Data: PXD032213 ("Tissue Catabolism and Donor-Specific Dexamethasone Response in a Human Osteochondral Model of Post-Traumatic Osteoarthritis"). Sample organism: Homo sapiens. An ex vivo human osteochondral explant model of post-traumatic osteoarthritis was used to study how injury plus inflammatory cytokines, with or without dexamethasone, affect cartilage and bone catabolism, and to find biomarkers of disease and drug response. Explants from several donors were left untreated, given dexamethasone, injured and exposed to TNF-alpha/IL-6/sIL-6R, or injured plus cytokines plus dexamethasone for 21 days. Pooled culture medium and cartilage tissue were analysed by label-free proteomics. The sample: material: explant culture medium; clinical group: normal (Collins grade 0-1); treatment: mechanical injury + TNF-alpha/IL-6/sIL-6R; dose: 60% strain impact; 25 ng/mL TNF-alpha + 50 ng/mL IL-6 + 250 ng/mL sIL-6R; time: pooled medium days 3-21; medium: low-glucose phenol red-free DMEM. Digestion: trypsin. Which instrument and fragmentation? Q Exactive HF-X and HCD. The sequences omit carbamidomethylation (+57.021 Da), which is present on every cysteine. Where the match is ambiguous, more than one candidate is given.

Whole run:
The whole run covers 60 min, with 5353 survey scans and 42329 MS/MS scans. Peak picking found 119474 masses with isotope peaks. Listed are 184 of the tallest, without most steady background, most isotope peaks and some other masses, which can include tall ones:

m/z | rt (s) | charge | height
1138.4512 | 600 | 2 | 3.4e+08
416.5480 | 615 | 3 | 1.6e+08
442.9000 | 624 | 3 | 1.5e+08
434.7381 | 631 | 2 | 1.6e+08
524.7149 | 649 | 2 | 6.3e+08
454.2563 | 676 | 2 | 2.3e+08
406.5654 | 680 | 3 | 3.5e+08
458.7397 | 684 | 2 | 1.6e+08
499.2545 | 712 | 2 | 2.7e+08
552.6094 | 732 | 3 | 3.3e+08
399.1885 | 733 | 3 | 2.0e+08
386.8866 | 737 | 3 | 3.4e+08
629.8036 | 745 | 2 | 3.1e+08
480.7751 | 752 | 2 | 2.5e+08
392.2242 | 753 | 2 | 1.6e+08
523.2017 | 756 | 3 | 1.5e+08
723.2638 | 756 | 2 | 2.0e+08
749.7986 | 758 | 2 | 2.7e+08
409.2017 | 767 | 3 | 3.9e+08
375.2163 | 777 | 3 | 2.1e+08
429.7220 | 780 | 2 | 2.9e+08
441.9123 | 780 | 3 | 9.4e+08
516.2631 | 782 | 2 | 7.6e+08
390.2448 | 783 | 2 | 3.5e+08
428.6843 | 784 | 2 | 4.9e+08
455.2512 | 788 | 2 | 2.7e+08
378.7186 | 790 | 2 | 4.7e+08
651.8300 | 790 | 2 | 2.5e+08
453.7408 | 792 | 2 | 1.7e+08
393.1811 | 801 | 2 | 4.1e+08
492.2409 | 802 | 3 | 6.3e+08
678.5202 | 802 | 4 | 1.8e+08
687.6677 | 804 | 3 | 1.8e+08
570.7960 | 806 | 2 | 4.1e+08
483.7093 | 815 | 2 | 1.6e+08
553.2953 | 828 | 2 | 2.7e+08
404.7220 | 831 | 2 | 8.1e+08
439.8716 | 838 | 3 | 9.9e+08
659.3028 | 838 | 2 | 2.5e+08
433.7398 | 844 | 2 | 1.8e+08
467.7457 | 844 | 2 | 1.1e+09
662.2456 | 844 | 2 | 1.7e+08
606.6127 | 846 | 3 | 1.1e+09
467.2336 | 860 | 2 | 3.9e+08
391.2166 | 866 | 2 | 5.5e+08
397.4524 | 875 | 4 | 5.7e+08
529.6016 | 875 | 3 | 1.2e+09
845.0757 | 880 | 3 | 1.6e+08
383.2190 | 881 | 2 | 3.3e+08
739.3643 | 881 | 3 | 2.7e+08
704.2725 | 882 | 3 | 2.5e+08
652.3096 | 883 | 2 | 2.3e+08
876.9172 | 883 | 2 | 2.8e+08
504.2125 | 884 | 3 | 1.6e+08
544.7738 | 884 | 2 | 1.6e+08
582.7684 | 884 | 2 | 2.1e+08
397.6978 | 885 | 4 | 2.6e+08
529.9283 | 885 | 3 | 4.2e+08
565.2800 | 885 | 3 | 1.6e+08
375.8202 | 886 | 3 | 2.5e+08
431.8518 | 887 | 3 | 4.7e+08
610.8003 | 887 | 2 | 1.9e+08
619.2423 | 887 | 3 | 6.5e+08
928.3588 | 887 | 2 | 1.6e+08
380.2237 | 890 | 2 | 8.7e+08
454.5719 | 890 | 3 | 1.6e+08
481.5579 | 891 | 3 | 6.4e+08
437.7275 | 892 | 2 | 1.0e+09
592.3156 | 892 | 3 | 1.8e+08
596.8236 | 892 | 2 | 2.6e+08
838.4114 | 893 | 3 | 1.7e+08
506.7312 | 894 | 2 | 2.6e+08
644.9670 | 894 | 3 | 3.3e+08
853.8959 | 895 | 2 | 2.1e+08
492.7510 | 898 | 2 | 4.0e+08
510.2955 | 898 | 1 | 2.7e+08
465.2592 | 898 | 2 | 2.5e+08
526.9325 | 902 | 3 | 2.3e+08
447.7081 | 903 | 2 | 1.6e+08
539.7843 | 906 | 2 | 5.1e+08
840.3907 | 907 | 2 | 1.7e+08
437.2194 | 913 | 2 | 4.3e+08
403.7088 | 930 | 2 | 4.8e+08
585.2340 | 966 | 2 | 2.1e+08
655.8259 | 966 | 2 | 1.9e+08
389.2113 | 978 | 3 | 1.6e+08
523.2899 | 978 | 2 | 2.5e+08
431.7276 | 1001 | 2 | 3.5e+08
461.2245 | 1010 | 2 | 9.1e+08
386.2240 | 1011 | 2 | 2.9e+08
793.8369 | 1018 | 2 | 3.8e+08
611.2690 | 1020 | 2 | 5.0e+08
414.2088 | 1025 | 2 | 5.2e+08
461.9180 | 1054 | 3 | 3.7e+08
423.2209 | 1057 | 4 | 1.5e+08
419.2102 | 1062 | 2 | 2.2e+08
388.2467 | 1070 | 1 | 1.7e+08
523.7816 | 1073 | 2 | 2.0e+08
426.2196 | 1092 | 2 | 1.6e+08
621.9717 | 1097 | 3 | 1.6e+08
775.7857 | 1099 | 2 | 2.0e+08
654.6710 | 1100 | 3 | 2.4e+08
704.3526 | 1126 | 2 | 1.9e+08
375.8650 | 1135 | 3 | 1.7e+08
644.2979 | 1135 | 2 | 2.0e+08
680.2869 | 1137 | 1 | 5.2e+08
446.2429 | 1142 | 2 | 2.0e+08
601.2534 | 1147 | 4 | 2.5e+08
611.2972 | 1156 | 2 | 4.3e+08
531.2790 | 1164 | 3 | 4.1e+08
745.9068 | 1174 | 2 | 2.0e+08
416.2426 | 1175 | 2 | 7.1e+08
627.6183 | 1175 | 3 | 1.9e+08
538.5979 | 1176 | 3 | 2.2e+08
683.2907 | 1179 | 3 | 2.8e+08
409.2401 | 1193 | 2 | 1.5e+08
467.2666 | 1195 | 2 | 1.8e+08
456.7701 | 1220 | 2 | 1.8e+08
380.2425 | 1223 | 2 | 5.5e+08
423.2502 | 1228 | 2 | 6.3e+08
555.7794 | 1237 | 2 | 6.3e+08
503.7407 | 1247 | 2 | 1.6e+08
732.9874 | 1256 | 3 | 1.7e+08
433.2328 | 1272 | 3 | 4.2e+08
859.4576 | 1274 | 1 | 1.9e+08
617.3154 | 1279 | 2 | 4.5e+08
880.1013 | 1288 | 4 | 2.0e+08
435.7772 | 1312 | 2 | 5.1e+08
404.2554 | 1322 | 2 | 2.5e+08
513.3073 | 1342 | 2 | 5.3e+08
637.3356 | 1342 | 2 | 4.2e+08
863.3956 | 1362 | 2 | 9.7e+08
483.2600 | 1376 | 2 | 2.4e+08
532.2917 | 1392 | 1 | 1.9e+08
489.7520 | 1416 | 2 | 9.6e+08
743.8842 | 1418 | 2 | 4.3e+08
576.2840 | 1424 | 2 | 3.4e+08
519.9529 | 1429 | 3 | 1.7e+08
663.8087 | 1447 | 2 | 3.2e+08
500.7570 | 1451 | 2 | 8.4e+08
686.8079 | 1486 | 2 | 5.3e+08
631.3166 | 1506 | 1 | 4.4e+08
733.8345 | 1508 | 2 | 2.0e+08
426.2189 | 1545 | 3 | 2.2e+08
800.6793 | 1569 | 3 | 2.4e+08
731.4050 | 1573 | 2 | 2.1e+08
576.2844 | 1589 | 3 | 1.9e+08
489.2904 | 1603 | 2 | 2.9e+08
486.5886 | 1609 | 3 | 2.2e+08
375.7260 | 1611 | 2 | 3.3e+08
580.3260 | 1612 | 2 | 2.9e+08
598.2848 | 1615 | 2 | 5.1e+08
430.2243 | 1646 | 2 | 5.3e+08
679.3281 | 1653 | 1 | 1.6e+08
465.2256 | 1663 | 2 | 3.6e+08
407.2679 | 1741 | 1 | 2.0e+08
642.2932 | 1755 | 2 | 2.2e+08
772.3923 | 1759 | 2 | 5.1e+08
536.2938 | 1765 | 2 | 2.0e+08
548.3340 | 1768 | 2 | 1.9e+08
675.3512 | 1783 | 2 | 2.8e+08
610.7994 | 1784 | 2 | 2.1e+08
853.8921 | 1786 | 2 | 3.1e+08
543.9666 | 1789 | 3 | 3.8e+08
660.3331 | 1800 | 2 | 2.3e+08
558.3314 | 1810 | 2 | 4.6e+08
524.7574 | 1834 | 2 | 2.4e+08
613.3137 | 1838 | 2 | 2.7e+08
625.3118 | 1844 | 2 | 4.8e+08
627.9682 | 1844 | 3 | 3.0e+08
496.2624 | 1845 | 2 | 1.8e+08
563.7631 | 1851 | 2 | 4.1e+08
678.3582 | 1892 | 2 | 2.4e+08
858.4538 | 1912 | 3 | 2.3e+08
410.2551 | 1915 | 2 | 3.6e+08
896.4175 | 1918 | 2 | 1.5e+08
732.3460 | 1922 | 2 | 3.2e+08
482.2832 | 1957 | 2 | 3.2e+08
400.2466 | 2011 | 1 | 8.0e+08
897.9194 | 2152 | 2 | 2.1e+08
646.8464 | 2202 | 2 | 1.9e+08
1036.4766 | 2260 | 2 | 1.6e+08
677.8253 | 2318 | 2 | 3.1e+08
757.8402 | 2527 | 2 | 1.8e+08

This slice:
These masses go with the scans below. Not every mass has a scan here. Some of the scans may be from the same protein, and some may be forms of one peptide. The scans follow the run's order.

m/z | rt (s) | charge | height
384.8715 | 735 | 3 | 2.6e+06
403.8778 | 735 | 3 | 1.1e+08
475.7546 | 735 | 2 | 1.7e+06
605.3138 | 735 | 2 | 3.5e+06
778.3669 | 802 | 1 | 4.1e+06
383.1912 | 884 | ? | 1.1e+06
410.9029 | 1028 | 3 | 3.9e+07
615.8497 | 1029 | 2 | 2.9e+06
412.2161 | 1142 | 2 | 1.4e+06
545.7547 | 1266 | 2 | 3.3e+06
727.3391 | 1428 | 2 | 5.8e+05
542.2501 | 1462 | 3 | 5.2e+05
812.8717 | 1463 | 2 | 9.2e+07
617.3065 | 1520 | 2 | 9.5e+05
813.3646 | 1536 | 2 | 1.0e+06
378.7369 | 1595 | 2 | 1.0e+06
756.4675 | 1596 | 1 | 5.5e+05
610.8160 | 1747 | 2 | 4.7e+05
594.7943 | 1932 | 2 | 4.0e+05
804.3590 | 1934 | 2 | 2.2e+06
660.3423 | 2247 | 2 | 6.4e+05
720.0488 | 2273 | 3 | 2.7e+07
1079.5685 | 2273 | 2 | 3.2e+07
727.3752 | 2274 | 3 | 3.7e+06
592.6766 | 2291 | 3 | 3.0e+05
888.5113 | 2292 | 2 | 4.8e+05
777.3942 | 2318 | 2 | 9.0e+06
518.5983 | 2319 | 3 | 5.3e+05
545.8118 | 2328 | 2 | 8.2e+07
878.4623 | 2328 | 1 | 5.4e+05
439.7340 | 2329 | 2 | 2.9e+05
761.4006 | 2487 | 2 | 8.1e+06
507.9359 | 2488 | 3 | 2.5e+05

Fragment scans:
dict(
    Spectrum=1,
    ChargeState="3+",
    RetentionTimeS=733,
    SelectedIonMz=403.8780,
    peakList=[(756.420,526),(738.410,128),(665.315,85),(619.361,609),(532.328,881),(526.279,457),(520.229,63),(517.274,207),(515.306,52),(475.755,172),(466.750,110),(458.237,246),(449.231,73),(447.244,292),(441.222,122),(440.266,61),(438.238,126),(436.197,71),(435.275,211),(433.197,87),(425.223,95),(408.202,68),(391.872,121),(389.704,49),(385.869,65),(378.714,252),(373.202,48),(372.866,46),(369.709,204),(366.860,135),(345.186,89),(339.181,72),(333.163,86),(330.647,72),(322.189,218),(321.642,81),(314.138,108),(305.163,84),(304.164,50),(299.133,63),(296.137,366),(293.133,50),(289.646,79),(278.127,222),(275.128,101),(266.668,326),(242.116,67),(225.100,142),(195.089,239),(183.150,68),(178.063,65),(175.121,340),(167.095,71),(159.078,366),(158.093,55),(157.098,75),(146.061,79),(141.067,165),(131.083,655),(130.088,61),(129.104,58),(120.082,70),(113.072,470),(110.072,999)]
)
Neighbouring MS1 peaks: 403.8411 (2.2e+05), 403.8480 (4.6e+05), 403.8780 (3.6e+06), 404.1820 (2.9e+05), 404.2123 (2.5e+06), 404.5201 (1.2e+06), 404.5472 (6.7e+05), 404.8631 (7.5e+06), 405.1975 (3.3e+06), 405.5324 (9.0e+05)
Fragment assignments: y(1) +R 175.121; y(2) +F 322.189; y(3) +L 435.275; y(4) +P 532.328; y(4)++ 266.668; y(5) +S 619.361; y(6) +H 756.420; y(6)++ 378.714; y(7)++ +H 447.244; y(8)++ +G 475.755; y(9)++ +T 526.279; b(2) +GT 159.078; b(6)++ 296.137; y(1)-NH3 158.093; y(2)-NH3 305.163; y(4)-NH3 515.306; y(6)-H2O 738.410; y(6)-H2O++ 369.709; y(7)-H2O++ 438.238; y(8)-H2O++ 466.750; y(9)-H2O++ 517.274; b(2)-H2O 141.067; b(3)-H2O 242.116; b(5)-H2O 436.197; b(7)-H2O++ 330.647; a(2) 131.083; internal GH-CO 167.095; internal GH 195.089; internal HS 225.100; internal HH 275.128; internal TGHH 433.197; Imm-H 110.072; Imm-F 120.082
Proposed sequence: GTTGHHSPLFR (high)

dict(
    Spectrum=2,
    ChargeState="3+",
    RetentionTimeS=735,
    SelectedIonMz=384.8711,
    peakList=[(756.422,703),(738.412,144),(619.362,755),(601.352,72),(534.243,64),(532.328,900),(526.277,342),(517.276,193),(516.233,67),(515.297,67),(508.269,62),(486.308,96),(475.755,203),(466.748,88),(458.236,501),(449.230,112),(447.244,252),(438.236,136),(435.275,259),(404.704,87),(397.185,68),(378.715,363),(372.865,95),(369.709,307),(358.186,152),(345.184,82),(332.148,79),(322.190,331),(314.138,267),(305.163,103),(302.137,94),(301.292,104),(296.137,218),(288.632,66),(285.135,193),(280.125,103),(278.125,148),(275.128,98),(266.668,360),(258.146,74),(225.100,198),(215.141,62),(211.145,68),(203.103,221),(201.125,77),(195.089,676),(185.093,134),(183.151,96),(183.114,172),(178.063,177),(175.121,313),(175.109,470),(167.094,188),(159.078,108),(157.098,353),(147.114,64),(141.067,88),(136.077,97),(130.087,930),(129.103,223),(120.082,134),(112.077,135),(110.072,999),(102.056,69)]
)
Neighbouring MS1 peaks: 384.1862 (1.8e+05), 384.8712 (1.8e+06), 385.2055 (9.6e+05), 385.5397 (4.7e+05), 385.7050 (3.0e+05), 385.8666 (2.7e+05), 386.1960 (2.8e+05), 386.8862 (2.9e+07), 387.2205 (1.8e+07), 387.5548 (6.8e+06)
Relative to scan 1, this peptide measures about 57.02 Da lighter. The two peak together, so the shorter may have broken off the longer in the ion source. Shared peaks include that scan's y(4), y(4)++, y(5), y(6), y(6)++, y(7)++, y(8)++ and y(9)++.
Fragment assignments: y(1) +R 175.121; y(2) +F 322.190; y(3) +L 435.275; y(4) +P 532.328; y(4)++ 266.668; y(5) +S 619.362; y(6) +H 756.422; y(6)++ 378.715; y(7)++ +H 447.244; y(8)++ +G 475.755; y(9)++ +T 526.277; b(2) +TT 203.103; b(4) +GH 397.185; b(5) +H 534.243; y(2)-NH3 305.163; y(4)-NH3 515.297; y(5)-H2O 601.352; y(6)-H2O 738.412; y(6)-H2O++ 369.709; y(7)-H2O++ 438.236; y(8)-H2O++ 466.748; y(9)-H2O++ 517.276; b(2)-H2O 185.093; b(5)-H2O 516.233; b(6)-H2O++ 302.137; a(2) 175.109; internal TG-H2O 141.067; internal TG 159.078; internal GH-CO 167.094; internal PL-CO 183.151; internal GH 195.089; internal PL 211.145; internal HS 225.100; internal HH 275.128; internal TGH-H2O 278.125; internal TGH 296.137; internal GHH 332.148; Imm-H 110.072; Imm-F 120.082
Proposed sequence: TTGHHSPLFR (high)

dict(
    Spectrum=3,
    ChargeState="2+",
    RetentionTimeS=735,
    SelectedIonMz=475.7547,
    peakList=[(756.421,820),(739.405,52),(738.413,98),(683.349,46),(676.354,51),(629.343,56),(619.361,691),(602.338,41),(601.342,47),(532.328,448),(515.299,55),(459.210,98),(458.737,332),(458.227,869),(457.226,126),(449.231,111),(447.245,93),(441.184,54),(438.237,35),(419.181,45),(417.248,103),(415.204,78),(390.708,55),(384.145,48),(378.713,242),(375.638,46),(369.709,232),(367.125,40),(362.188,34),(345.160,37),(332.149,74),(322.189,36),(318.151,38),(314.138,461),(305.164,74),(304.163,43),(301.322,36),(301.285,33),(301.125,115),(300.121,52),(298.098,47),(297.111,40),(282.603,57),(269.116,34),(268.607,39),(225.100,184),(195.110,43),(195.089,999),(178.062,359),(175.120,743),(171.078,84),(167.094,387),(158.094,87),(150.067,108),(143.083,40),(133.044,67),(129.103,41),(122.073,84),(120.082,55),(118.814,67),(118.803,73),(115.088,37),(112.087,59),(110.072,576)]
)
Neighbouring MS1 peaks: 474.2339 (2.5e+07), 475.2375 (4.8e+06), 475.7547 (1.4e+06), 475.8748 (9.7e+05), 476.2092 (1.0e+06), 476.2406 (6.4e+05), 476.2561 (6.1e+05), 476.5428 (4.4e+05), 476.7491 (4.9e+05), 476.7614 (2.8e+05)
Against scan 2, this peptide measures about 202.10 Da lighter. The two peak together, so the shorter may have broken off the longer in the ion source. Recurring here: that scan's y(1), y(2), y(4), y(5), y(6), y(6)++ and y(7)++. Shifted by that mass: that scan's b(4) to 195.089 (b(2) here), b(5) to 332.149 (b(3) here).
Fragment assignments: y(1) +R 175.120; y(2) +F 322.189; y(4) +PL 532.328; y(5) +S 619.361; y(6) +H 756.421; y(6)++ 378.713; y(7)++ +H 447.245; b(2) +GH 195.089; b(3) +H 332.149; b(4) +S 419.181; y(1)-NH3 158.094; y(2)-NH3 305.164; y(4)-NH3 515.299; y(5)-NH3 602.338; y(6)-H2O 738.413; y(6)-H2O++ 369.709; y(7)-H2O++ 438.237; b(3)-H2O 314.138; a(2) 167.094; internal HS 225.100; internal HHSP 459.210; Imm-H 110.072; Imm-R-NH3 112.087; Imm-F 120.082
Proposed sequence: GHHSPLFR (high)

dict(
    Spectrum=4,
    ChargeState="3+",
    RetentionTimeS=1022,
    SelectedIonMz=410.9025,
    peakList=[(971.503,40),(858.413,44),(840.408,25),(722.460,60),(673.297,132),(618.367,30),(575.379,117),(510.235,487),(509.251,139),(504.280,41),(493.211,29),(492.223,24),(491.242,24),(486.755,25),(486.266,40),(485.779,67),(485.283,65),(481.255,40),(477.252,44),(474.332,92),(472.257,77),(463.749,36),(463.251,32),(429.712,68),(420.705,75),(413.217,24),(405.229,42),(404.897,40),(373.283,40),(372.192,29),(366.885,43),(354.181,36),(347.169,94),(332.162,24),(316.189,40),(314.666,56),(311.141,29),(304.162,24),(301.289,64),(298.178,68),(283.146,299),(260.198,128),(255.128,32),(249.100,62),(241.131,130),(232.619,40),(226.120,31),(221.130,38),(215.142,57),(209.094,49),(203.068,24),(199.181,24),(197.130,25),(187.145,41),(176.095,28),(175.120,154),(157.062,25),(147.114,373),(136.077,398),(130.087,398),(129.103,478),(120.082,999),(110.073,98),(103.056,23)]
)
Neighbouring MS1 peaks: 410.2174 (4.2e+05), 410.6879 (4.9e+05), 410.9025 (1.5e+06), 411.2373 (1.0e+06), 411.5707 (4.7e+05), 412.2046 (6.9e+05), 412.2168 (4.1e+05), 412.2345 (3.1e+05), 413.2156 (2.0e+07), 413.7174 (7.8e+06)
Fragment assignments: y(1) +K 147.114; y(2) +I 260.198; y(3) +L 373.283; y(3)++ 187.145; y(4) +T 474.332; y(5) +T 575.379; b(3) +DKQ 372.192; b(4) +H 509.251; b(4)++ 255.128; b(7) +FTT 858.413; b(7)++ 429.712; b(8) +L 971.503; y(1)-H2O 129.103; y(1)-NH3 130.087; y(8)-H2O++ 485.283; y(8)-NH3++ 485.779; b(2)-H2O 226.120; b(3)-H2O 354.181; b(4)-H2O 491.242; b(4)-NH3 492.223; b(7)-H2O 840.408; b(7)-H2O++ 420.705; b(8)-H2O++ 477.252; a(4) 481.255; p-H2O+++ 404.897; p-NH3+++ 405.229; internal TL-H2O 197.130; internal TL 215.142; internal TTL-H2O 298.178; internal TTL 316.189; Imm-H 110.073; Imm-F 120.082
Proposed sequence: DKQHFTTLIK (high)

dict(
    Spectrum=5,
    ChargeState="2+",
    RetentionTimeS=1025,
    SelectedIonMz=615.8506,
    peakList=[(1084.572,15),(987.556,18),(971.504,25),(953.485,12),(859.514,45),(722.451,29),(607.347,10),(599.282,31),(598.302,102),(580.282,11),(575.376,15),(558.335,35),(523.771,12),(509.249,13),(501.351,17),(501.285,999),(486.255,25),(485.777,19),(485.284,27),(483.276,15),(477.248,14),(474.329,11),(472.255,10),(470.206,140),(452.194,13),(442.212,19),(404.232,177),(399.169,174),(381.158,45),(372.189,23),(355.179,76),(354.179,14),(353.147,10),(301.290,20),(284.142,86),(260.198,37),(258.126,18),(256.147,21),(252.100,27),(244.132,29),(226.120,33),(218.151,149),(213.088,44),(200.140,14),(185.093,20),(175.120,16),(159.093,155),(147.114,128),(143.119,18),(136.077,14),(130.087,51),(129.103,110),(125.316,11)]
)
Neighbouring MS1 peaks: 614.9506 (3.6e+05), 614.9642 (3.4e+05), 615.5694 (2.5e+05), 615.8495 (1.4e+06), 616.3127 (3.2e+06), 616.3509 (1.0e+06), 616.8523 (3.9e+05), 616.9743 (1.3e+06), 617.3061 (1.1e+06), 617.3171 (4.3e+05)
Same neutral mass as scan 4, at another charge and at about the same time. Shared peaks include that scan's b(3), b(4), b(8), y(1), y(2), y(4) and y(5).
Fragment assignments: y(1) +K 147.114; y(2) +I 260.198; y(4) +TL 474.329; y(5) +T 575.376; y(6) +F 722.451; y(7) +H 859.514; y(8) +Q 987.556; y(9)++ +K 558.335; b(2) +DK 244.132; b(3) +Q 372.189; b(4) +H 509.249; b(8) 971.504; b(8)++ 486.255; b(9) +I 1084.572; y(1)-H2O 129.103; y(1)-NH3 130.087; y(8)-H2O++ 485.284; y(8)-NH3++ 485.777; b(2)-H2O 226.120; b(3)-H2O 354.179; b(8)-H2O 953.485; b(8)-H2O++ 477.248; p-NH3++ 607.347
Proposed sequence: DKQHFTTLIK (high)

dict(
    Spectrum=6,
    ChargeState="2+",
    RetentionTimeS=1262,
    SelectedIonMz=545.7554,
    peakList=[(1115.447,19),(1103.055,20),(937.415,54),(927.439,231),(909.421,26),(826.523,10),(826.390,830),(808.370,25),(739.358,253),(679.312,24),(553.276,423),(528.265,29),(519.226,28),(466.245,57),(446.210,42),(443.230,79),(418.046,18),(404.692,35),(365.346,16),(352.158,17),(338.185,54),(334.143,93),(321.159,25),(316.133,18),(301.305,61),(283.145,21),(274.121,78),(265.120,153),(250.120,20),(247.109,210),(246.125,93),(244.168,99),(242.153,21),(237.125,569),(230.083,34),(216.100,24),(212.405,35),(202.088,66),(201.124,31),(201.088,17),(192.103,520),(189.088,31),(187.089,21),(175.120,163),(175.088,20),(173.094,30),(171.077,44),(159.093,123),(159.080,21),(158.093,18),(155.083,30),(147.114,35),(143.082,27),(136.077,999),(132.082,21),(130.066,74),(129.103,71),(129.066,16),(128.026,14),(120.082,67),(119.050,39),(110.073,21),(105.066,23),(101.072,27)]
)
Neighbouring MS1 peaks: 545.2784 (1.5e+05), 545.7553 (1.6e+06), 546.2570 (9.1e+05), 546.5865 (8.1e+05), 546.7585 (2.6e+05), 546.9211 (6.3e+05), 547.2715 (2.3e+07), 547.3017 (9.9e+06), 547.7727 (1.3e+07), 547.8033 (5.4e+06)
Fragment assignments: y(1) +R 175.120; y(2) +Y 338.185; y(3) +Q 466.245; y(4) +S 553.276; y(5) +W 739.358; y(6) +S 826.390; y(7) +T 927.439; b(2) +YT 265.120; y(1)-NH3 158.093; y(2)-NH3 321.159; y(6)-H2O++ 404.692; y(7)-H2O 909.421; b(2)-H2O 247.109; b(3)-H2O 334.143; a(2) 237.125; internal TS-H2O 171.077; internal TS 189.088; internal SQ 216.100; internal SW-CO 246.125; internal SW 274.121; Imm-Q 101.072; Imm-Y 136.077; Imm-W 159.093
Proposed sequence: YTSWSQYR (high)

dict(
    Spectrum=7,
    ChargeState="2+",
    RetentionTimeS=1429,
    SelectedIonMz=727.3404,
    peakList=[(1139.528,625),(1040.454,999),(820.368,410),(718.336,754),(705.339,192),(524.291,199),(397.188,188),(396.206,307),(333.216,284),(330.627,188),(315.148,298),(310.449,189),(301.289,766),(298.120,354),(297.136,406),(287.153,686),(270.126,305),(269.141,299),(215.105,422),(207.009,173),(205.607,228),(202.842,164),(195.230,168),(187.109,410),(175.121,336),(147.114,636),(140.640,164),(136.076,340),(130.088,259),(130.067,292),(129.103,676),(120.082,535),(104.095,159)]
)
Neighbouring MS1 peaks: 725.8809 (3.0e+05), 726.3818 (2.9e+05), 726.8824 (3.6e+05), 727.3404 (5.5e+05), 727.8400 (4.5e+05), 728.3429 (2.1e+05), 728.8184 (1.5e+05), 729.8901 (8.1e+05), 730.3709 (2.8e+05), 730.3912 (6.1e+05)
Fragment assignments: y(1) +K 147.114; y(3) +SV 333.216; y(6) +DQE 705.339; y(7) +D 820.368; y(9) +GY 1040.454; y(10) +V 1139.528; b(2) +QW 315.148; y(1)-H2O 129.103; y(1)-NH3 130.088; b(2)-H2O 297.136; b(2)-NH3 298.120; b(3)-H2O 396.206; b(3)-NH3 397.188; a(2) 287.153; p-H2O++ 718.336; internal SV 187.109; Imm-Y 136.076
Proposed sequence: QWVGYDDQESVK (high)

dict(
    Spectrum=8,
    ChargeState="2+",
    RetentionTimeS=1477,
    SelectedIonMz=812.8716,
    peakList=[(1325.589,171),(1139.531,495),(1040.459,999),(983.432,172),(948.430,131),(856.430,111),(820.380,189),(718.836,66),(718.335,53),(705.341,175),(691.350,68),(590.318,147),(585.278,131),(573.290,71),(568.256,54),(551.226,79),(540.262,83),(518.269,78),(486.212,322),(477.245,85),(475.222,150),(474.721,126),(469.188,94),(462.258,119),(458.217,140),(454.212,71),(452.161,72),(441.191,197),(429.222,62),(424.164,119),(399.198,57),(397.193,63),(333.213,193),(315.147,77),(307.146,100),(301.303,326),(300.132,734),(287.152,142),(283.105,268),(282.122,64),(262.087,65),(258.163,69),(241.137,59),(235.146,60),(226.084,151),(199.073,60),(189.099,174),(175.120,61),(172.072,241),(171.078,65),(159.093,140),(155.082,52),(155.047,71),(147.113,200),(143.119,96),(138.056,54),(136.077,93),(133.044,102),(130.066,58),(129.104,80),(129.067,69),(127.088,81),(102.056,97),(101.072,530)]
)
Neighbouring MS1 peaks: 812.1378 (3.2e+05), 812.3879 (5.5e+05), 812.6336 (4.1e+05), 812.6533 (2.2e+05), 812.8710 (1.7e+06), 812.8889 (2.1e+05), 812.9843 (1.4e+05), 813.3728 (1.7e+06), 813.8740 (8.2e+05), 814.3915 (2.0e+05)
Compared with scan 7, this peptide measures about 171.06 Da heavier. Recurring here: that scan's y(1), y(3), y(6), y(7), y(9) and y(10). Moved by the same mass: that scan's b(2) to 486.212 (b(4) here).
Fragment assignments: y(1) +K 147.113; y(3) +SV 333.213; y(4) +E 462.258; y(5) +Q 590.318; y(6) +D 705.341; y(7) +D 820.380; y(8) +Y 983.432; y(9) +G 1040.459; y(10) +V 1139.531; y(11) +W 1325.589; b(2) +GN 172.072; b(3) +Q 300.132; b(4) +W 486.212; b(5) +V 585.278; y(1)-H2O 129.104; y(5)-NH3 573.290; y(12)-H2O++ 718.335; b(2)-NH3 155.047; b(3)-H2O 282.122; b(3)-NH3 283.105; b(4)-NH3 469.188; b(5)-NH3 568.256; a(4) 458.217; internal QW-CO 287.152; internal QW 315.147; Imm-Q 101.072; Imm-E 102.056; Imm-Y 136.077; Imm-W 159.093; y(12)-H2O++ isotope 718.836
Proposed sequence: GNQWVGYDDQESVK (high)

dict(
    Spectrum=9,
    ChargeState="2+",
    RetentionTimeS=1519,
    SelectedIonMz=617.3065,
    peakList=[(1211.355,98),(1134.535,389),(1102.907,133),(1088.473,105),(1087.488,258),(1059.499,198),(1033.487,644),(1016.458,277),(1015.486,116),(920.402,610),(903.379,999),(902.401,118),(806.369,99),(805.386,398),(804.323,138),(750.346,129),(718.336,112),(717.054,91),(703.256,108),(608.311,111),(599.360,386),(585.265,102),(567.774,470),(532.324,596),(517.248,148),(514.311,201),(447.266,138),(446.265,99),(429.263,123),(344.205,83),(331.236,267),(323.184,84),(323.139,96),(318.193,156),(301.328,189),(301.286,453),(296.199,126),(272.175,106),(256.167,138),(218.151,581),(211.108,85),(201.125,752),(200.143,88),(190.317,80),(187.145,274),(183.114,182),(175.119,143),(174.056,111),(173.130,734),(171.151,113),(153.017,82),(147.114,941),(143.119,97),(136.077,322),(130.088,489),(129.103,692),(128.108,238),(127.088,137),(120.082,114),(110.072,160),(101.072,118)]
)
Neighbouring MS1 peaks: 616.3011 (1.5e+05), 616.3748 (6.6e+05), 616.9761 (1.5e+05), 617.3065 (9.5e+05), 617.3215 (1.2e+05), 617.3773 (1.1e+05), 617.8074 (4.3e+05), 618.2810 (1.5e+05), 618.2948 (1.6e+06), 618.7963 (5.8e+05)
Fragment assignments: y(1) +K 147.114; y(2) +A 218.151; y(3) +I 331.236; y(6) +SYD(+21.98) 718.336; y(8) +DS 920.402; y(9) +I 1033.487; y(9)++ 517.248; y(10) +T 1134.535; y(10)++ 567.774; b(2) +VT 201.125; b(8) 903.379; b(9) +I 1016.458; b(10) +A 1087.488; y(1)-H2O 129.103; y(1)-NH3 130.088; y(9)-H2O 1015.486; b(2)-H2O 183.114; b(3)-H2O 296.199; a(2) 173.130; a(10) 1059.499; Imm-Y 136.077
Proposed sequence: VTIDSSYDIAK with a sodium ion in place of a proton (+21.982 Da); the site is not settled (fairly high)

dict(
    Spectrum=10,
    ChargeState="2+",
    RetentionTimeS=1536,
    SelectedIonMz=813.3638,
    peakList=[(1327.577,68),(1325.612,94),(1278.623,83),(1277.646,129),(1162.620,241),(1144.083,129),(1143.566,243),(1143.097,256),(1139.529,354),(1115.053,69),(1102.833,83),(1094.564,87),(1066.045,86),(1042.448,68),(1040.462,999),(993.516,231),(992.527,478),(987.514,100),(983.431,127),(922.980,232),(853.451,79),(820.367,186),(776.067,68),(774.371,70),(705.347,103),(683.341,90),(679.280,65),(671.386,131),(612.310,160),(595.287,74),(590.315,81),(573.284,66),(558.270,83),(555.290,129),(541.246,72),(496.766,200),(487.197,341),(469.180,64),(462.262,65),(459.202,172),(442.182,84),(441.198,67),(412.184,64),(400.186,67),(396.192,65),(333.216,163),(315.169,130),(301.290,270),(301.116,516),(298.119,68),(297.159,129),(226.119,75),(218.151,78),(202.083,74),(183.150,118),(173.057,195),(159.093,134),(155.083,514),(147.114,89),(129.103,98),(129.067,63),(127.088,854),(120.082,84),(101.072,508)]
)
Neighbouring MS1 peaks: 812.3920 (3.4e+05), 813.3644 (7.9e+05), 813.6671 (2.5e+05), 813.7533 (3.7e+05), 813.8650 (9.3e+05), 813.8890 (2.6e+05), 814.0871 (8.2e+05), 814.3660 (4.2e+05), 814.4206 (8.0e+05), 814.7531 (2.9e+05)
Compared with scan 8, the neutral mass is about 0.98 Da heavier. Recurring here: that scan's y(4), y(5), y(6), y(7), y(8), y(9), y(10) and y(11). Shifted by that mass: scan 8's b(2) to 173.057, b(3) to 301.116, b(4) to 487.197.
Fragment assignments: y(1) +K 147.114; y(3) +SV 333.216; y(4) +E 462.262; y(5) +Q 590.315; y(6) +D 705.347; y(7) +D 820.367; y(8) +Y 983.431; y(9) +G 1040.462; y(10) +V 1139.529; y(11) +W 1325.612; b(2) +GN(+0.98) 173.057; b(3) +Q 301.116; b(4) +W 487.197; y(1)-H2O 129.103; a(4) 459.202; Imm-Q 101.072; Imm-W 159.093
Proposed sequence: GN(+0.98)QWVGYDDQESVK (high)

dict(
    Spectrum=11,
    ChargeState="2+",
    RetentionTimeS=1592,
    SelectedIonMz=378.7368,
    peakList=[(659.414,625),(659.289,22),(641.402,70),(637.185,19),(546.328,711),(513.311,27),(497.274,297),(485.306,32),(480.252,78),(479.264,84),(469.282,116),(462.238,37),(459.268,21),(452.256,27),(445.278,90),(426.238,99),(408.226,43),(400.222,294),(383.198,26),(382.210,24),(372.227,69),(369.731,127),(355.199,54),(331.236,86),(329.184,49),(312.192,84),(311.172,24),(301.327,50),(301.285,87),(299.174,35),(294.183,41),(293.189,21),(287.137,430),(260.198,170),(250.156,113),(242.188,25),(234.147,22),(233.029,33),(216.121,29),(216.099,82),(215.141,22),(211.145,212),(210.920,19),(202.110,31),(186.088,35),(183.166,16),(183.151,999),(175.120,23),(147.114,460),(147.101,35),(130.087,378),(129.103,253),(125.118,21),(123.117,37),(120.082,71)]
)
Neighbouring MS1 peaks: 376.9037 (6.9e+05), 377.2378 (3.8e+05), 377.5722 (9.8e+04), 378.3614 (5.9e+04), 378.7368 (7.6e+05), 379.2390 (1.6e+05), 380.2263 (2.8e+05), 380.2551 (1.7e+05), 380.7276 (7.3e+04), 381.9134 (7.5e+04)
Fragment assignments: y(1) +K 147.114; y(2) +I 260.198; y(3) +A 331.236; y(4) +N 445.278; y(5) +T 546.328; y(6) +L 659.414; b(2) +PL 211.145; b(3) +T 312.192; b(4) +N 426.238; b(5) +A 497.274; y(1)-H2O 129.103; y(1)-NH3 130.087; y(2)-H2O 242.188; y(6)-H2O 641.402; b(3)-H2O 294.183; b(4)-H2O 408.226; b(5)-H2O 479.264; b(5)-NH3 480.252; a(2) 183.151; a(5) 469.282; p-H2O++ 369.731; internal NA 186.088; internal LT 215.141; internal TN 216.099; internal TNA 287.137; internal NAI 299.174; internal LTN-H2O 311.172; internal LTN 329.184; internal LTNA 400.222
Proposed sequence: PLTNAIK (high)

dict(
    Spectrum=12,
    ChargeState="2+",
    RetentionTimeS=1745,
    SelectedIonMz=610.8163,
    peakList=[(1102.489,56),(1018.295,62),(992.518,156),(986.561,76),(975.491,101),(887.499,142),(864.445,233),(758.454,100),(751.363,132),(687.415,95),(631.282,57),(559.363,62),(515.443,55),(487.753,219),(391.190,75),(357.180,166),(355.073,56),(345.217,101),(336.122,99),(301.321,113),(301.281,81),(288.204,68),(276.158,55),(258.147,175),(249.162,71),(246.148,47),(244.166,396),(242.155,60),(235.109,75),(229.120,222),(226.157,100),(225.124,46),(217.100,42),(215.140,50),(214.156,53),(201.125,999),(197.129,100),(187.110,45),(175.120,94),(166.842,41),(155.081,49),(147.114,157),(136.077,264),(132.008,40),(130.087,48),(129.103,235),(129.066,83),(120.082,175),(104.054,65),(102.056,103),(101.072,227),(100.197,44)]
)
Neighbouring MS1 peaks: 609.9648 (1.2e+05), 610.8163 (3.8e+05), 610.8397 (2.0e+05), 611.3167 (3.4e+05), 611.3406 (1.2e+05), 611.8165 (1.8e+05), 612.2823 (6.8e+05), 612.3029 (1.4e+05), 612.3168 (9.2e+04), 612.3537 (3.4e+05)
Fragment assignments: y(1) +K 147.114; y(2) +P 244.166; y(3) +T 345.217; y(6) +ENY 751.363; y(7) +L 864.445; y(8) +Q 992.518; b(2) +DI 229.120; b(3) +Q 357.180; y(1)-H2O 129.103; y(1)-NH3 130.087; y(2)-H2O 226.157; y(8)-NH3 975.491; y(8)-H2O++ 487.753; a(2) 201.125; Imm-Q 101.072; Imm-E 102.056; Imm-Y 136.077
Proposed sequence: DIQLENYTPK (high)

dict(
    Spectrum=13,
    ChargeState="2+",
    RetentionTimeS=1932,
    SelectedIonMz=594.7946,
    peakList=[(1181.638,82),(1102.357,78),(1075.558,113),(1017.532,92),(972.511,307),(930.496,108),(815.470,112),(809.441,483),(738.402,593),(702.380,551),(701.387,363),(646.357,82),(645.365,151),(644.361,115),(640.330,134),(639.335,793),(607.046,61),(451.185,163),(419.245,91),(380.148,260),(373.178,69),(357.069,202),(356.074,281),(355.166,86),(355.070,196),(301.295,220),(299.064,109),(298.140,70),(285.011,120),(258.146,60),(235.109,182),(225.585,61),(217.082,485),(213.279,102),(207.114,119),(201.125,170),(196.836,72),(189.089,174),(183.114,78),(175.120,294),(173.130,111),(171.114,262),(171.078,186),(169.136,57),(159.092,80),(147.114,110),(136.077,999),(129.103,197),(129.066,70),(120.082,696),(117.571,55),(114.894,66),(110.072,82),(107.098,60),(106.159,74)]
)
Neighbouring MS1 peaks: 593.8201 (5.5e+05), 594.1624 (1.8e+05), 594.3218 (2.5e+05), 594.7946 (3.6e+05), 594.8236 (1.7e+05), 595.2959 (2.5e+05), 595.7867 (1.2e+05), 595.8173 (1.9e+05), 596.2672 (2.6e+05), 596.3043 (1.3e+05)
Fragment assignments: y(1) +R 175.120; y(3) +ML 419.245; y(5) +GY 639.335; y(6) +V 738.402; y(7) +A 809.441; y(8) +Y 972.511; b(2) +TD 217.082; b(3) +Y 380.148; b(4) +A 451.185; a(2) 189.089; internal AV 171.114; internal YA-CO 207.114; internal YA 235.109; Imm-Y 136.077
Proposed sequence: TDYAVGYMLR (high)

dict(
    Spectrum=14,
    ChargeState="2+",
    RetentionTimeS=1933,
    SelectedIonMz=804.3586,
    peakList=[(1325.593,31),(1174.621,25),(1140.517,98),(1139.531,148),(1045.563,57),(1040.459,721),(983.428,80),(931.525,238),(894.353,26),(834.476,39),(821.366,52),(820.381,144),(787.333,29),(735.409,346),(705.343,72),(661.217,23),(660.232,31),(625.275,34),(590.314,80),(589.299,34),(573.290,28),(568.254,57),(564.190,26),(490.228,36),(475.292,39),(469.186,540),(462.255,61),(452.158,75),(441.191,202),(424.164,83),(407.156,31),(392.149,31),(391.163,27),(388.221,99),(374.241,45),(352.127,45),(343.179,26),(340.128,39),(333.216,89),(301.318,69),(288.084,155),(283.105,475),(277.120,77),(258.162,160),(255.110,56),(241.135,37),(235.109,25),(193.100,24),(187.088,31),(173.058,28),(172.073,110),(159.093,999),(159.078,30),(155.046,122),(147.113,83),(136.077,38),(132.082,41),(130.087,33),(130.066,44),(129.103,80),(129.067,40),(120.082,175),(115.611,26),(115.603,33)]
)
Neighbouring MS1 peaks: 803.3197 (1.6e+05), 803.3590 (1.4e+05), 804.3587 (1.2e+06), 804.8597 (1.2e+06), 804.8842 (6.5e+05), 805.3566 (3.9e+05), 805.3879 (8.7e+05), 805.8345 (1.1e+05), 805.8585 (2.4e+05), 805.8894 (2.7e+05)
Relative to scan 8, the neutral mass is about 17.03 Da lighter. The peaks in common include scan 8's y(4), y(5), y(6), y(7), y(8), y(9), y(10) and y(11). Moved by the same mass: scan 8's b(3) to 283.105, b(4) to 469.186, b(5) to 568.254.
Fragment assignments: y(1) +K 147.113; y(3) +SV 333.216; y(4) +E 462.255; y(5) +Q 590.314; y(6) +D 705.343; y(7) +D 820.381; y(8) +Y 983.428; y(9) +G 1040.459; y(10) +V 1139.531; y(11) +W 1325.593; b(2) +GN 172.073; b(3) +Q(-17.03) 283.105; b(4) +W 469.186; b(5) +V 568.254; b(6) +G 625.275; y(1)-H2O 129.103; y(1)-NH3 130.087; y(5)-NH3 573.290; b(2)-NH3 155.046; b(4)-NH3 452.158; a(3) 255.110; a(4) 441.191; internal WVG 343.179; Imm-Y 136.077; Imm-W 159.093
Proposed sequence: GNQ(-17.03)WVGYDDQESVK (low); or GN(-17.03)QWVGYDDQESVK (very low)

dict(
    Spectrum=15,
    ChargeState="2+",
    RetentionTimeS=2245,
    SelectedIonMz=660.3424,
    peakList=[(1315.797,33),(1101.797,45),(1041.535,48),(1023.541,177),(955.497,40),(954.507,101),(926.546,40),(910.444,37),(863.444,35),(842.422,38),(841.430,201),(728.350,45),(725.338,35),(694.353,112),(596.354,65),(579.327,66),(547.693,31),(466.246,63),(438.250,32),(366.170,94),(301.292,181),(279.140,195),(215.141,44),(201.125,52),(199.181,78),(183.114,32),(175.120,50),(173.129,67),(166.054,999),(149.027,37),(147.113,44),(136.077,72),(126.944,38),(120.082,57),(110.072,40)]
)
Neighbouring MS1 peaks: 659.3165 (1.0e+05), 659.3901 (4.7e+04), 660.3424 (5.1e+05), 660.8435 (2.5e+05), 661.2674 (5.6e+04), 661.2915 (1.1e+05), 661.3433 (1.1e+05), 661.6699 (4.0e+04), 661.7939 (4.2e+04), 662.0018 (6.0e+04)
Fragment assignments: y(1) +M(+15.99) 166.054; y(2) +I 279.140; y(3) +S 366.170; b(2) +IS 201.125; b(4) +QH 466.246; b(5) +L 579.327; b(6) +D 694.353; b(7) +F 841.430; b(8) +I 954.507; b(9) +S 1041.535; y(2)-CH4SO 215.141; b(2)-H2O 183.114; b(9)-H2O 1023.541; a(2) 173.129; a(4) 438.250; Imm-H 110.072; Imm-F 120.082
Proposed sequence: ISQHLDFISIM(+15.99) (high)

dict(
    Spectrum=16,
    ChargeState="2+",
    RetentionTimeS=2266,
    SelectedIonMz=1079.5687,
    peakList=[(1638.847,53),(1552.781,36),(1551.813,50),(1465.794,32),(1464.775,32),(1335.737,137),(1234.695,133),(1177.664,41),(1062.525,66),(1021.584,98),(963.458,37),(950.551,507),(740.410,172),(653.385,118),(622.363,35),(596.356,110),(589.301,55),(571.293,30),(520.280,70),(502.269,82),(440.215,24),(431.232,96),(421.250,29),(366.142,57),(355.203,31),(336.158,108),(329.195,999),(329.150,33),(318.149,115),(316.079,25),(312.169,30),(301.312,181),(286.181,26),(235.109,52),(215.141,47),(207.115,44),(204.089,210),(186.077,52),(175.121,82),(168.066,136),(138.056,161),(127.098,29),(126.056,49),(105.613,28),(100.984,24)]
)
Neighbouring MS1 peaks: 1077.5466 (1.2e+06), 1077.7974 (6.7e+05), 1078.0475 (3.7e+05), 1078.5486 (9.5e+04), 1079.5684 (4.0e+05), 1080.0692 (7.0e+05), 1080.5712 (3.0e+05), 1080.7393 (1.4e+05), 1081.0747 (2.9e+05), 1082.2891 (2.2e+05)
Fragment assignments: y(1) +R 175.121; y(3) +PG 329.195; y(6) +PGI 596.356; y(7) +G 653.385; y(8) +S 740.410; y(10) +PI 950.551; y(11) +A 1021.584; y(13) +VG 1177.664; y(14) +G 1234.695; y(15) +T 1335.737; y(16) +E 1464.775; y(17) +S 1551.813; y(18) +S 1638.847; b(2) +SF 235.109; b(3) +T 336.158; b(5) +LA 520.280; y(3)-NH3 312.169; b(3)-H2O 318.149; b(4)-H2O 431.232; b(5)-H2O 502.269; b(6)-H2O 589.301; b(10)-H2O 963.458; b(11)-H2O 1062.525; a(2) 207.115; internal TL 215.141
Proposed sequence: SFTLASSETGVGAPISGPGIPGR (high)

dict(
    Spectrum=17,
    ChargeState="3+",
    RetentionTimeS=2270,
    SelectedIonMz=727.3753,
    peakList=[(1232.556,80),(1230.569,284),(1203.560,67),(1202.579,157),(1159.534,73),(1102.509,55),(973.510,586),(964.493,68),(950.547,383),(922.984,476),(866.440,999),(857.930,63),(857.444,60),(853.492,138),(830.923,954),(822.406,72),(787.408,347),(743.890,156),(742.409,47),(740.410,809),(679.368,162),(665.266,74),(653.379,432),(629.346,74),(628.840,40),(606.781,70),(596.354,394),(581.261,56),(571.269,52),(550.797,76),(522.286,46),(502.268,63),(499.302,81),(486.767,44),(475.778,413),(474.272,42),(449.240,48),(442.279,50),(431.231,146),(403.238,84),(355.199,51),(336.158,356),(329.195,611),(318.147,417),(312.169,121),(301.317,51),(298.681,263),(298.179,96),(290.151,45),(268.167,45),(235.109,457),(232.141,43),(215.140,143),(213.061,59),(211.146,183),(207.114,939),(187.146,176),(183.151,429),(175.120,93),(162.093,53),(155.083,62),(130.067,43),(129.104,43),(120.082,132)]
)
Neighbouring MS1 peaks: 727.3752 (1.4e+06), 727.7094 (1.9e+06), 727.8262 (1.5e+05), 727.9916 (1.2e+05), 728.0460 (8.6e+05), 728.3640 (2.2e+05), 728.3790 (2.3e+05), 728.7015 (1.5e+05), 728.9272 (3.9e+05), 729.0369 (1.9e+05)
Fragment assignments: none made
Proposed sequence: no reliable match

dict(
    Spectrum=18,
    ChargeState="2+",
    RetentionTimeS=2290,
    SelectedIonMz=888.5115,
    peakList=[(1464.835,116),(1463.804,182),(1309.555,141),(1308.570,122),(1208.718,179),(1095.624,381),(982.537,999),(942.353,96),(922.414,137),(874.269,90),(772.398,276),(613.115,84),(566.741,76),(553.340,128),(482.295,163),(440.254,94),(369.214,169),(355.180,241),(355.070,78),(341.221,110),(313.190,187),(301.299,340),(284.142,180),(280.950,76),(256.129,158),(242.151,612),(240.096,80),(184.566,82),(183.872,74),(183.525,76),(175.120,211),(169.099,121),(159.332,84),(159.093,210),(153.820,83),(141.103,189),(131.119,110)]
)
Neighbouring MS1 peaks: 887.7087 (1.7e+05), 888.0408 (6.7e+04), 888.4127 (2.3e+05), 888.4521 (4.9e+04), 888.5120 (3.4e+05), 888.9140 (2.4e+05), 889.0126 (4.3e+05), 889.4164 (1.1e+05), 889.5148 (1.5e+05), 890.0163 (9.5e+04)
Fragment assignments: y(1) +R 175.120; y(7) 772.398; y(9) +PL 982.537; y(10) +L 1095.624; y(11) +I 1208.718; b(2) +IQ 242.151; b(3) +A 313.190; internal AP-CO 141.103; internal AP 169.099; internal APS 256.129; internal PSAI 369.214
Proposed sequence: IQAPSAILPLPGQSVER (fairly high)

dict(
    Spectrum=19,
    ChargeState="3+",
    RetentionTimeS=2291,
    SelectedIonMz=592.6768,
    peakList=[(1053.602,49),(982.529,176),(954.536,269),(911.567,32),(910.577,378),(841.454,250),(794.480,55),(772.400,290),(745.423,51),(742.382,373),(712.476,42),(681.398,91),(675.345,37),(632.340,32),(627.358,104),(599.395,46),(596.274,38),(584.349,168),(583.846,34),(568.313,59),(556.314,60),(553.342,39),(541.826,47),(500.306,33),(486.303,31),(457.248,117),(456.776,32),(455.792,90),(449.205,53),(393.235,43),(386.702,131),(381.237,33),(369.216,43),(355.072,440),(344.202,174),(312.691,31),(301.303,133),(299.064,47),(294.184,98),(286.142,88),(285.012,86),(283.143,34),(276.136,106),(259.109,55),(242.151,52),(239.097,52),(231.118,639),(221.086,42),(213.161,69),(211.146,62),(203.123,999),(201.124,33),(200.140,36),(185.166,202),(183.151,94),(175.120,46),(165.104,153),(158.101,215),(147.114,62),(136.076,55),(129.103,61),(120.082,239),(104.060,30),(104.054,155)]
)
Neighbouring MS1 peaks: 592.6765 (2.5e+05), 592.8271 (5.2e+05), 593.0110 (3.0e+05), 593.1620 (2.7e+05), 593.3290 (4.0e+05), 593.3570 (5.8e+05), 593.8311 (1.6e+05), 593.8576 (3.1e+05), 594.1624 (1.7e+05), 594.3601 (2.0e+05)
The same neutral mass as scan 18, at another charge and at about the same time. Shared peaks include that scan's b(2), y(1), y(7) and y(9).
Fragment assignments: y(1) +R 175.120; y(6) 675.345; y(7) +P 772.400; y(7)++ 386.702; y(9) +PL 982.529; b(2) +IQ 242.151; b(6) 568.313; b(7) +I 681.398; b(8) +L 794.480
Proposed sequence: IQAPSAILPLPGQSVER (medium)

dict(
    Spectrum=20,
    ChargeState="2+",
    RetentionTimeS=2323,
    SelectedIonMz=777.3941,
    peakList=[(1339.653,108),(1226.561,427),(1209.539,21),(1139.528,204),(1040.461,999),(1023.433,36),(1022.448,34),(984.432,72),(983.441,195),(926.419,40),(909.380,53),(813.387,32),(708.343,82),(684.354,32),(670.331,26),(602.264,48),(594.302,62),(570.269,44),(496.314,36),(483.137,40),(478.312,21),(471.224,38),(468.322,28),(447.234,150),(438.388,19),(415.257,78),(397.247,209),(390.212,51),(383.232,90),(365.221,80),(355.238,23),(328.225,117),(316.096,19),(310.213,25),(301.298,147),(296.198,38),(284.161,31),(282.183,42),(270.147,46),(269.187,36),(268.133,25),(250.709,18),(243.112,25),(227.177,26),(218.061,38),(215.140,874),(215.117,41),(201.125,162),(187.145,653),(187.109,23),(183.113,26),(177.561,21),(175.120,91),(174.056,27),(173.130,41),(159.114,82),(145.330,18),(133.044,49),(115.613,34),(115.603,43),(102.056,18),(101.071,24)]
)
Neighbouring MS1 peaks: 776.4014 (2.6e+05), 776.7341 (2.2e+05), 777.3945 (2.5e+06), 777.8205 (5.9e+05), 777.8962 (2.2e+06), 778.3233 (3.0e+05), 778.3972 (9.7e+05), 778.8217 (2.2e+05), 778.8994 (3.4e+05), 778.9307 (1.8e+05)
Fragment assignments: y(1) +R 175.120; y(3) +SQ 390.212; y(4) +G 447.234; y(5) +F 594.302; y(6) +N 708.343; y(7) +W(+31.99) 926.419; y(8) +G 983.441; y(9) +G 1040.461; y(10) +V 1139.528; y(10)++ 570.269; y(11) +S 1226.561; y(12) +L 1339.653; y(12)++ 670.331; b(2) +TL 215.140; b(3) +L 328.225; b(4) +S 415.257; y(9)-H2O 1022.448; y(9)-NH3 1023.433; y(11)-NH3 1209.539; b(3)-H2O 310.213; b(4)-H2O 397.247; b(5)-H2O 496.314; a(2) 187.145; internal SV-CO 159.114; internal LS-CO 173.130; internal LS-H2O 183.113; internal SV 187.109; internal LS 201.125; internal LL 227.177; Imm-Q 101.071
Proposed sequence: TLLSVGGW(+31.99)NFGSQR (fairly high)

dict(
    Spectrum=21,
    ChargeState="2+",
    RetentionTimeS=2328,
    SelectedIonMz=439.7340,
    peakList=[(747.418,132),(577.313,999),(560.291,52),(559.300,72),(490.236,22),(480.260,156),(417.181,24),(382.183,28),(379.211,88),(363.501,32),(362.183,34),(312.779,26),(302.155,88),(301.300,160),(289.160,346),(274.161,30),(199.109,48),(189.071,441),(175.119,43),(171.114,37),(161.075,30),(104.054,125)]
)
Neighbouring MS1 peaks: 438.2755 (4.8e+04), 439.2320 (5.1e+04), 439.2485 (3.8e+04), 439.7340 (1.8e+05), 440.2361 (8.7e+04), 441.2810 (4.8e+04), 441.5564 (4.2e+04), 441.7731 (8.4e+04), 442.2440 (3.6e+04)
Fragment assignments: y(1) +R 175.119; y(3) +FG 379.211; y(4) +T 480.260; y(5) +P 577.313; y(5)++ 289.160; y(7) +GI 747.418; b(2) +MG 189.071; b(3) +I 302.155; y(3)-NH3 362.183; y(5)-H2O 559.300; y(5)-NH3 560.291; a(2) 161.075; a(3) 274.161; internal GI 171.114; internal PT 199.109; Imm-M 104.054
Proposed sequence: MGIPTFGR (high)

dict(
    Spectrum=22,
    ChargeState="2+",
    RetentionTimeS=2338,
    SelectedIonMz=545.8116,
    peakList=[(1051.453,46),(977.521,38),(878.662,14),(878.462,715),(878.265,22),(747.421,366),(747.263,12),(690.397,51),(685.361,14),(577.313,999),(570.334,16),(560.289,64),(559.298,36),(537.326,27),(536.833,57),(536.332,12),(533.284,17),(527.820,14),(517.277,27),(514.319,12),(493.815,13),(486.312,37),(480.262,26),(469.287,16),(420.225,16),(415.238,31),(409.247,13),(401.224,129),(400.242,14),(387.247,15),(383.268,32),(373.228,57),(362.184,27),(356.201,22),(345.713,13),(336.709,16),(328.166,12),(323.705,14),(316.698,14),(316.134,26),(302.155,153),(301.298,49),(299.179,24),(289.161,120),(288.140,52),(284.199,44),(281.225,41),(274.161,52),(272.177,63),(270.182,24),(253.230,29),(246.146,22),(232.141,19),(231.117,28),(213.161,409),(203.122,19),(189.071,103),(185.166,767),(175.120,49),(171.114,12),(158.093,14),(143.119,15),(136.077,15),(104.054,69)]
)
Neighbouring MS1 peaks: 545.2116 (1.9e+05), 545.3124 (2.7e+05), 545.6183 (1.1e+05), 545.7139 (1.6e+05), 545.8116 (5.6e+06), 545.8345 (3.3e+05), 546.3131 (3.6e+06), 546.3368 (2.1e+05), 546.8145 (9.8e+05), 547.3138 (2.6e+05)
Compared with scan 21, this peptide measures about 212.16 Da heavier. The two peak together, so the shorter may have broken off the longer in the ion source. Recurring here: that scan's y(1), y(4), y(5), y(5)++ and y(7). Moved by the same mass: scan 21's b(2) to 401.224 (b(4) here).
Fragment assignments: y(1) +R 175.120; y(2) +G 232.141; y(4) +TF 480.262; y(5) +P 577.313; y(5)++ 289.161; y(6) +I 690.397; y(7) +G 747.421; y(8) +M 878.462; b(2) +LV 213.161; b(4) +MG 401.224; y(1)-NH3 158.093; y(3)-NH3 362.184; y(5)-H2O 559.298; y(5)-NH3 560.289; a(2) 185.166; a(4) 373.228; internal GI-CO 143.119; internal GI 171.114; internal MG 189.071; internal VM-CO 203.122; internal VM 231.117; internal VMG 288.140; internal MGI 302.155; Imm-M 104.054
Proposed sequence: LVMGIPTFGR (high)

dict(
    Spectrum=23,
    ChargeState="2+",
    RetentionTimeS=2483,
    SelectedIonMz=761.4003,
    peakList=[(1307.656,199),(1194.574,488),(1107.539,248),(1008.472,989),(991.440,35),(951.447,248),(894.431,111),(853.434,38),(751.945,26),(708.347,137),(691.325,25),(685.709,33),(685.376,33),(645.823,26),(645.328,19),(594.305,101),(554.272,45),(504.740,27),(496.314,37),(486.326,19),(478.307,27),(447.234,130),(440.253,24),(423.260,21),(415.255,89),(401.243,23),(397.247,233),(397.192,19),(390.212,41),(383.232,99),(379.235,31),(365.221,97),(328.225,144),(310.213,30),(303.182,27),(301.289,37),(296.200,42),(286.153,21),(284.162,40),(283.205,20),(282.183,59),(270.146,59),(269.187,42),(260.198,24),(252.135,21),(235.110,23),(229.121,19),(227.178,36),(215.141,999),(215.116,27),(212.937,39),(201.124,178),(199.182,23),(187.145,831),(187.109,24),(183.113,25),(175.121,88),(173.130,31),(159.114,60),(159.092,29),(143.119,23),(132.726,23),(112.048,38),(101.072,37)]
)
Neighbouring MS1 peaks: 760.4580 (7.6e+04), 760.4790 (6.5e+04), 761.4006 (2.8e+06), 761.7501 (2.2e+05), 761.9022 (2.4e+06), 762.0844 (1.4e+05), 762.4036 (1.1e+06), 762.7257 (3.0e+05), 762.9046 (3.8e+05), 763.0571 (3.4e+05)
Against scan 20, the neutral mass is about 31.99 Da lighter. The peaks in common include that scan's b(2), b(3), b(4), y(1), y(3), y(4), y(5) and y(6). Moved by the same mass, divided by the ion's charge: scan 20's y(7) to 894.431, y(8) to 951.447, y(9) to 1008.472, y(10) to 1107.539, y(10)++ to 554.272.
Fragment assignments: y(1) +R 175.121; y(2) +Q 303.182; y(3) +S 390.212; y(4) +G 447.234; y(5) +F 594.305; y(6) +N 708.347; y(7) +W 894.431; y(8) +G 951.447; y(9) +G 1008.472; y(9)++ 504.740; y(10) +V 1107.539; y(10)++ 554.272; y(11) +S 1194.574; y(12) +L 1307.656; b(2) +TL 215.141; b(3) +L 328.225; b(4) +S 415.255; y(2)-NH3 286.153; y(6)-NH3 691.325; y(9)-NH3 991.440; y(12)-H2O++ 645.328; y(12)-NH3++ 645.823; b(3)-H2O 310.213; b(4)-H2O 397.247; b(5)-H2O 496.314; a(2) 187.145; internal SV-CO 159.114; internal LS-CO 173.130; internal LS-H2O 183.113; internal SV 187.109; internal LL-CO 199.182; internal LS 201.124; internal LL 227.178; Imm-Q 101.072; Imm-W 159.092
Proposed sequence: TLLSVGGWNFGSQR (high)

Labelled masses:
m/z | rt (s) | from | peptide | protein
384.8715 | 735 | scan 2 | TTGHHSPLFR | CHI3L1
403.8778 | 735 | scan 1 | GTTGHHSPLFR | CHI3L1
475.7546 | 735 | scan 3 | GHHSPLFR | CHI3L1
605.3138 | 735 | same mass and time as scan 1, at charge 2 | GTTGHHSPLFR | CHI3L1
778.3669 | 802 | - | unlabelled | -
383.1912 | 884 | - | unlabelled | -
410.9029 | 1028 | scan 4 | DKQHFTTLIK | CHI3L1
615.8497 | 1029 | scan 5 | DKQHFTTLIK | CHI3L1
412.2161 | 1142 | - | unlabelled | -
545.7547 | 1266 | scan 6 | YTSWSQYR | CHI3L1
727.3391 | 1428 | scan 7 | QWVGYDDQESVK | CHI3L1
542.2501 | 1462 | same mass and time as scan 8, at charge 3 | GNQWVGYDDQESVK | CHI3L1
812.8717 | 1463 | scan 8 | GNQWVGYDDQESVK | CHI3L1
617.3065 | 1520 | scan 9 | VTIDSSYDIAK with a sodium ion in place of a proton (+21.982 Da) (unlocalised) | CHI3L1
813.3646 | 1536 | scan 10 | GN(+0.98)QWVGYDDQESVK | CHI3L1
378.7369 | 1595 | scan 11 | PLTNAIK | CHI3L1
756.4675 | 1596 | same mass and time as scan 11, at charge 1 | PLTNAIK | CHI3L1
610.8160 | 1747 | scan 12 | DIQLENYTPK | ULBP2 (or a close relative)
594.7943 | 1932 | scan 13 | TDYAVGYMLR | CHI3L1
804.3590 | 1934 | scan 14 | GNQ(-17.03)WVGYDDQESVK (uncertain) | CHI3L1, if the peptide is right
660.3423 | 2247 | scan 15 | ISQHLDFISIM(+15.99) | CHI3L1
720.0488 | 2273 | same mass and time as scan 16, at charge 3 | SFTLASSETGVGAPISGPGIPGR | CHI3L1
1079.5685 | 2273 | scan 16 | SFTLASSETGVGAPISGPGIPGR | CHI3L1
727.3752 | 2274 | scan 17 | unlabelled | -
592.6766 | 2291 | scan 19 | IQAPSAILPLPGQSVER (uncertain) | ITIH4, if the peptide is right
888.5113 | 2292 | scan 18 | IQAPSAILPLPGQSVER | ITIH4
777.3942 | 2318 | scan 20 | TLLSVGGW(+31.99)NFGSQR | CHI3L1
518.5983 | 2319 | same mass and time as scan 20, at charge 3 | TLLSVGGW(+31.99)NFGSQR | CHI3L1
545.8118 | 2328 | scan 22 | LVMGIPTFGR | CHI3L1
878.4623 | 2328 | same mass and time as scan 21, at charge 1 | MGIPTFGR | CHI3L1
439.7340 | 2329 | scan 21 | MGIPTFGR | CHI3L1
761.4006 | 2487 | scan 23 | TLLSVGGWNFGSQR | CHI3L1
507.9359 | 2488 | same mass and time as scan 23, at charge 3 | TLLSVGGWNFGSQR | CHI3L1

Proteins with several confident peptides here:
- Scans 1, 2, 3, 4, 5, 6, 7, 8, 9, 10, 11, 13, 15, 16, 20, 21, 22 and 23: 15 peptides of Chitinase-3-like protein 1 (CHI3L1, P36222). These scans cover residues 28-35, 92-105, 146-155, 183-204, 214-224, 237-246, 254-286, 322-335 and 371-377 of its 383 residues. Scan 14 may belong here too.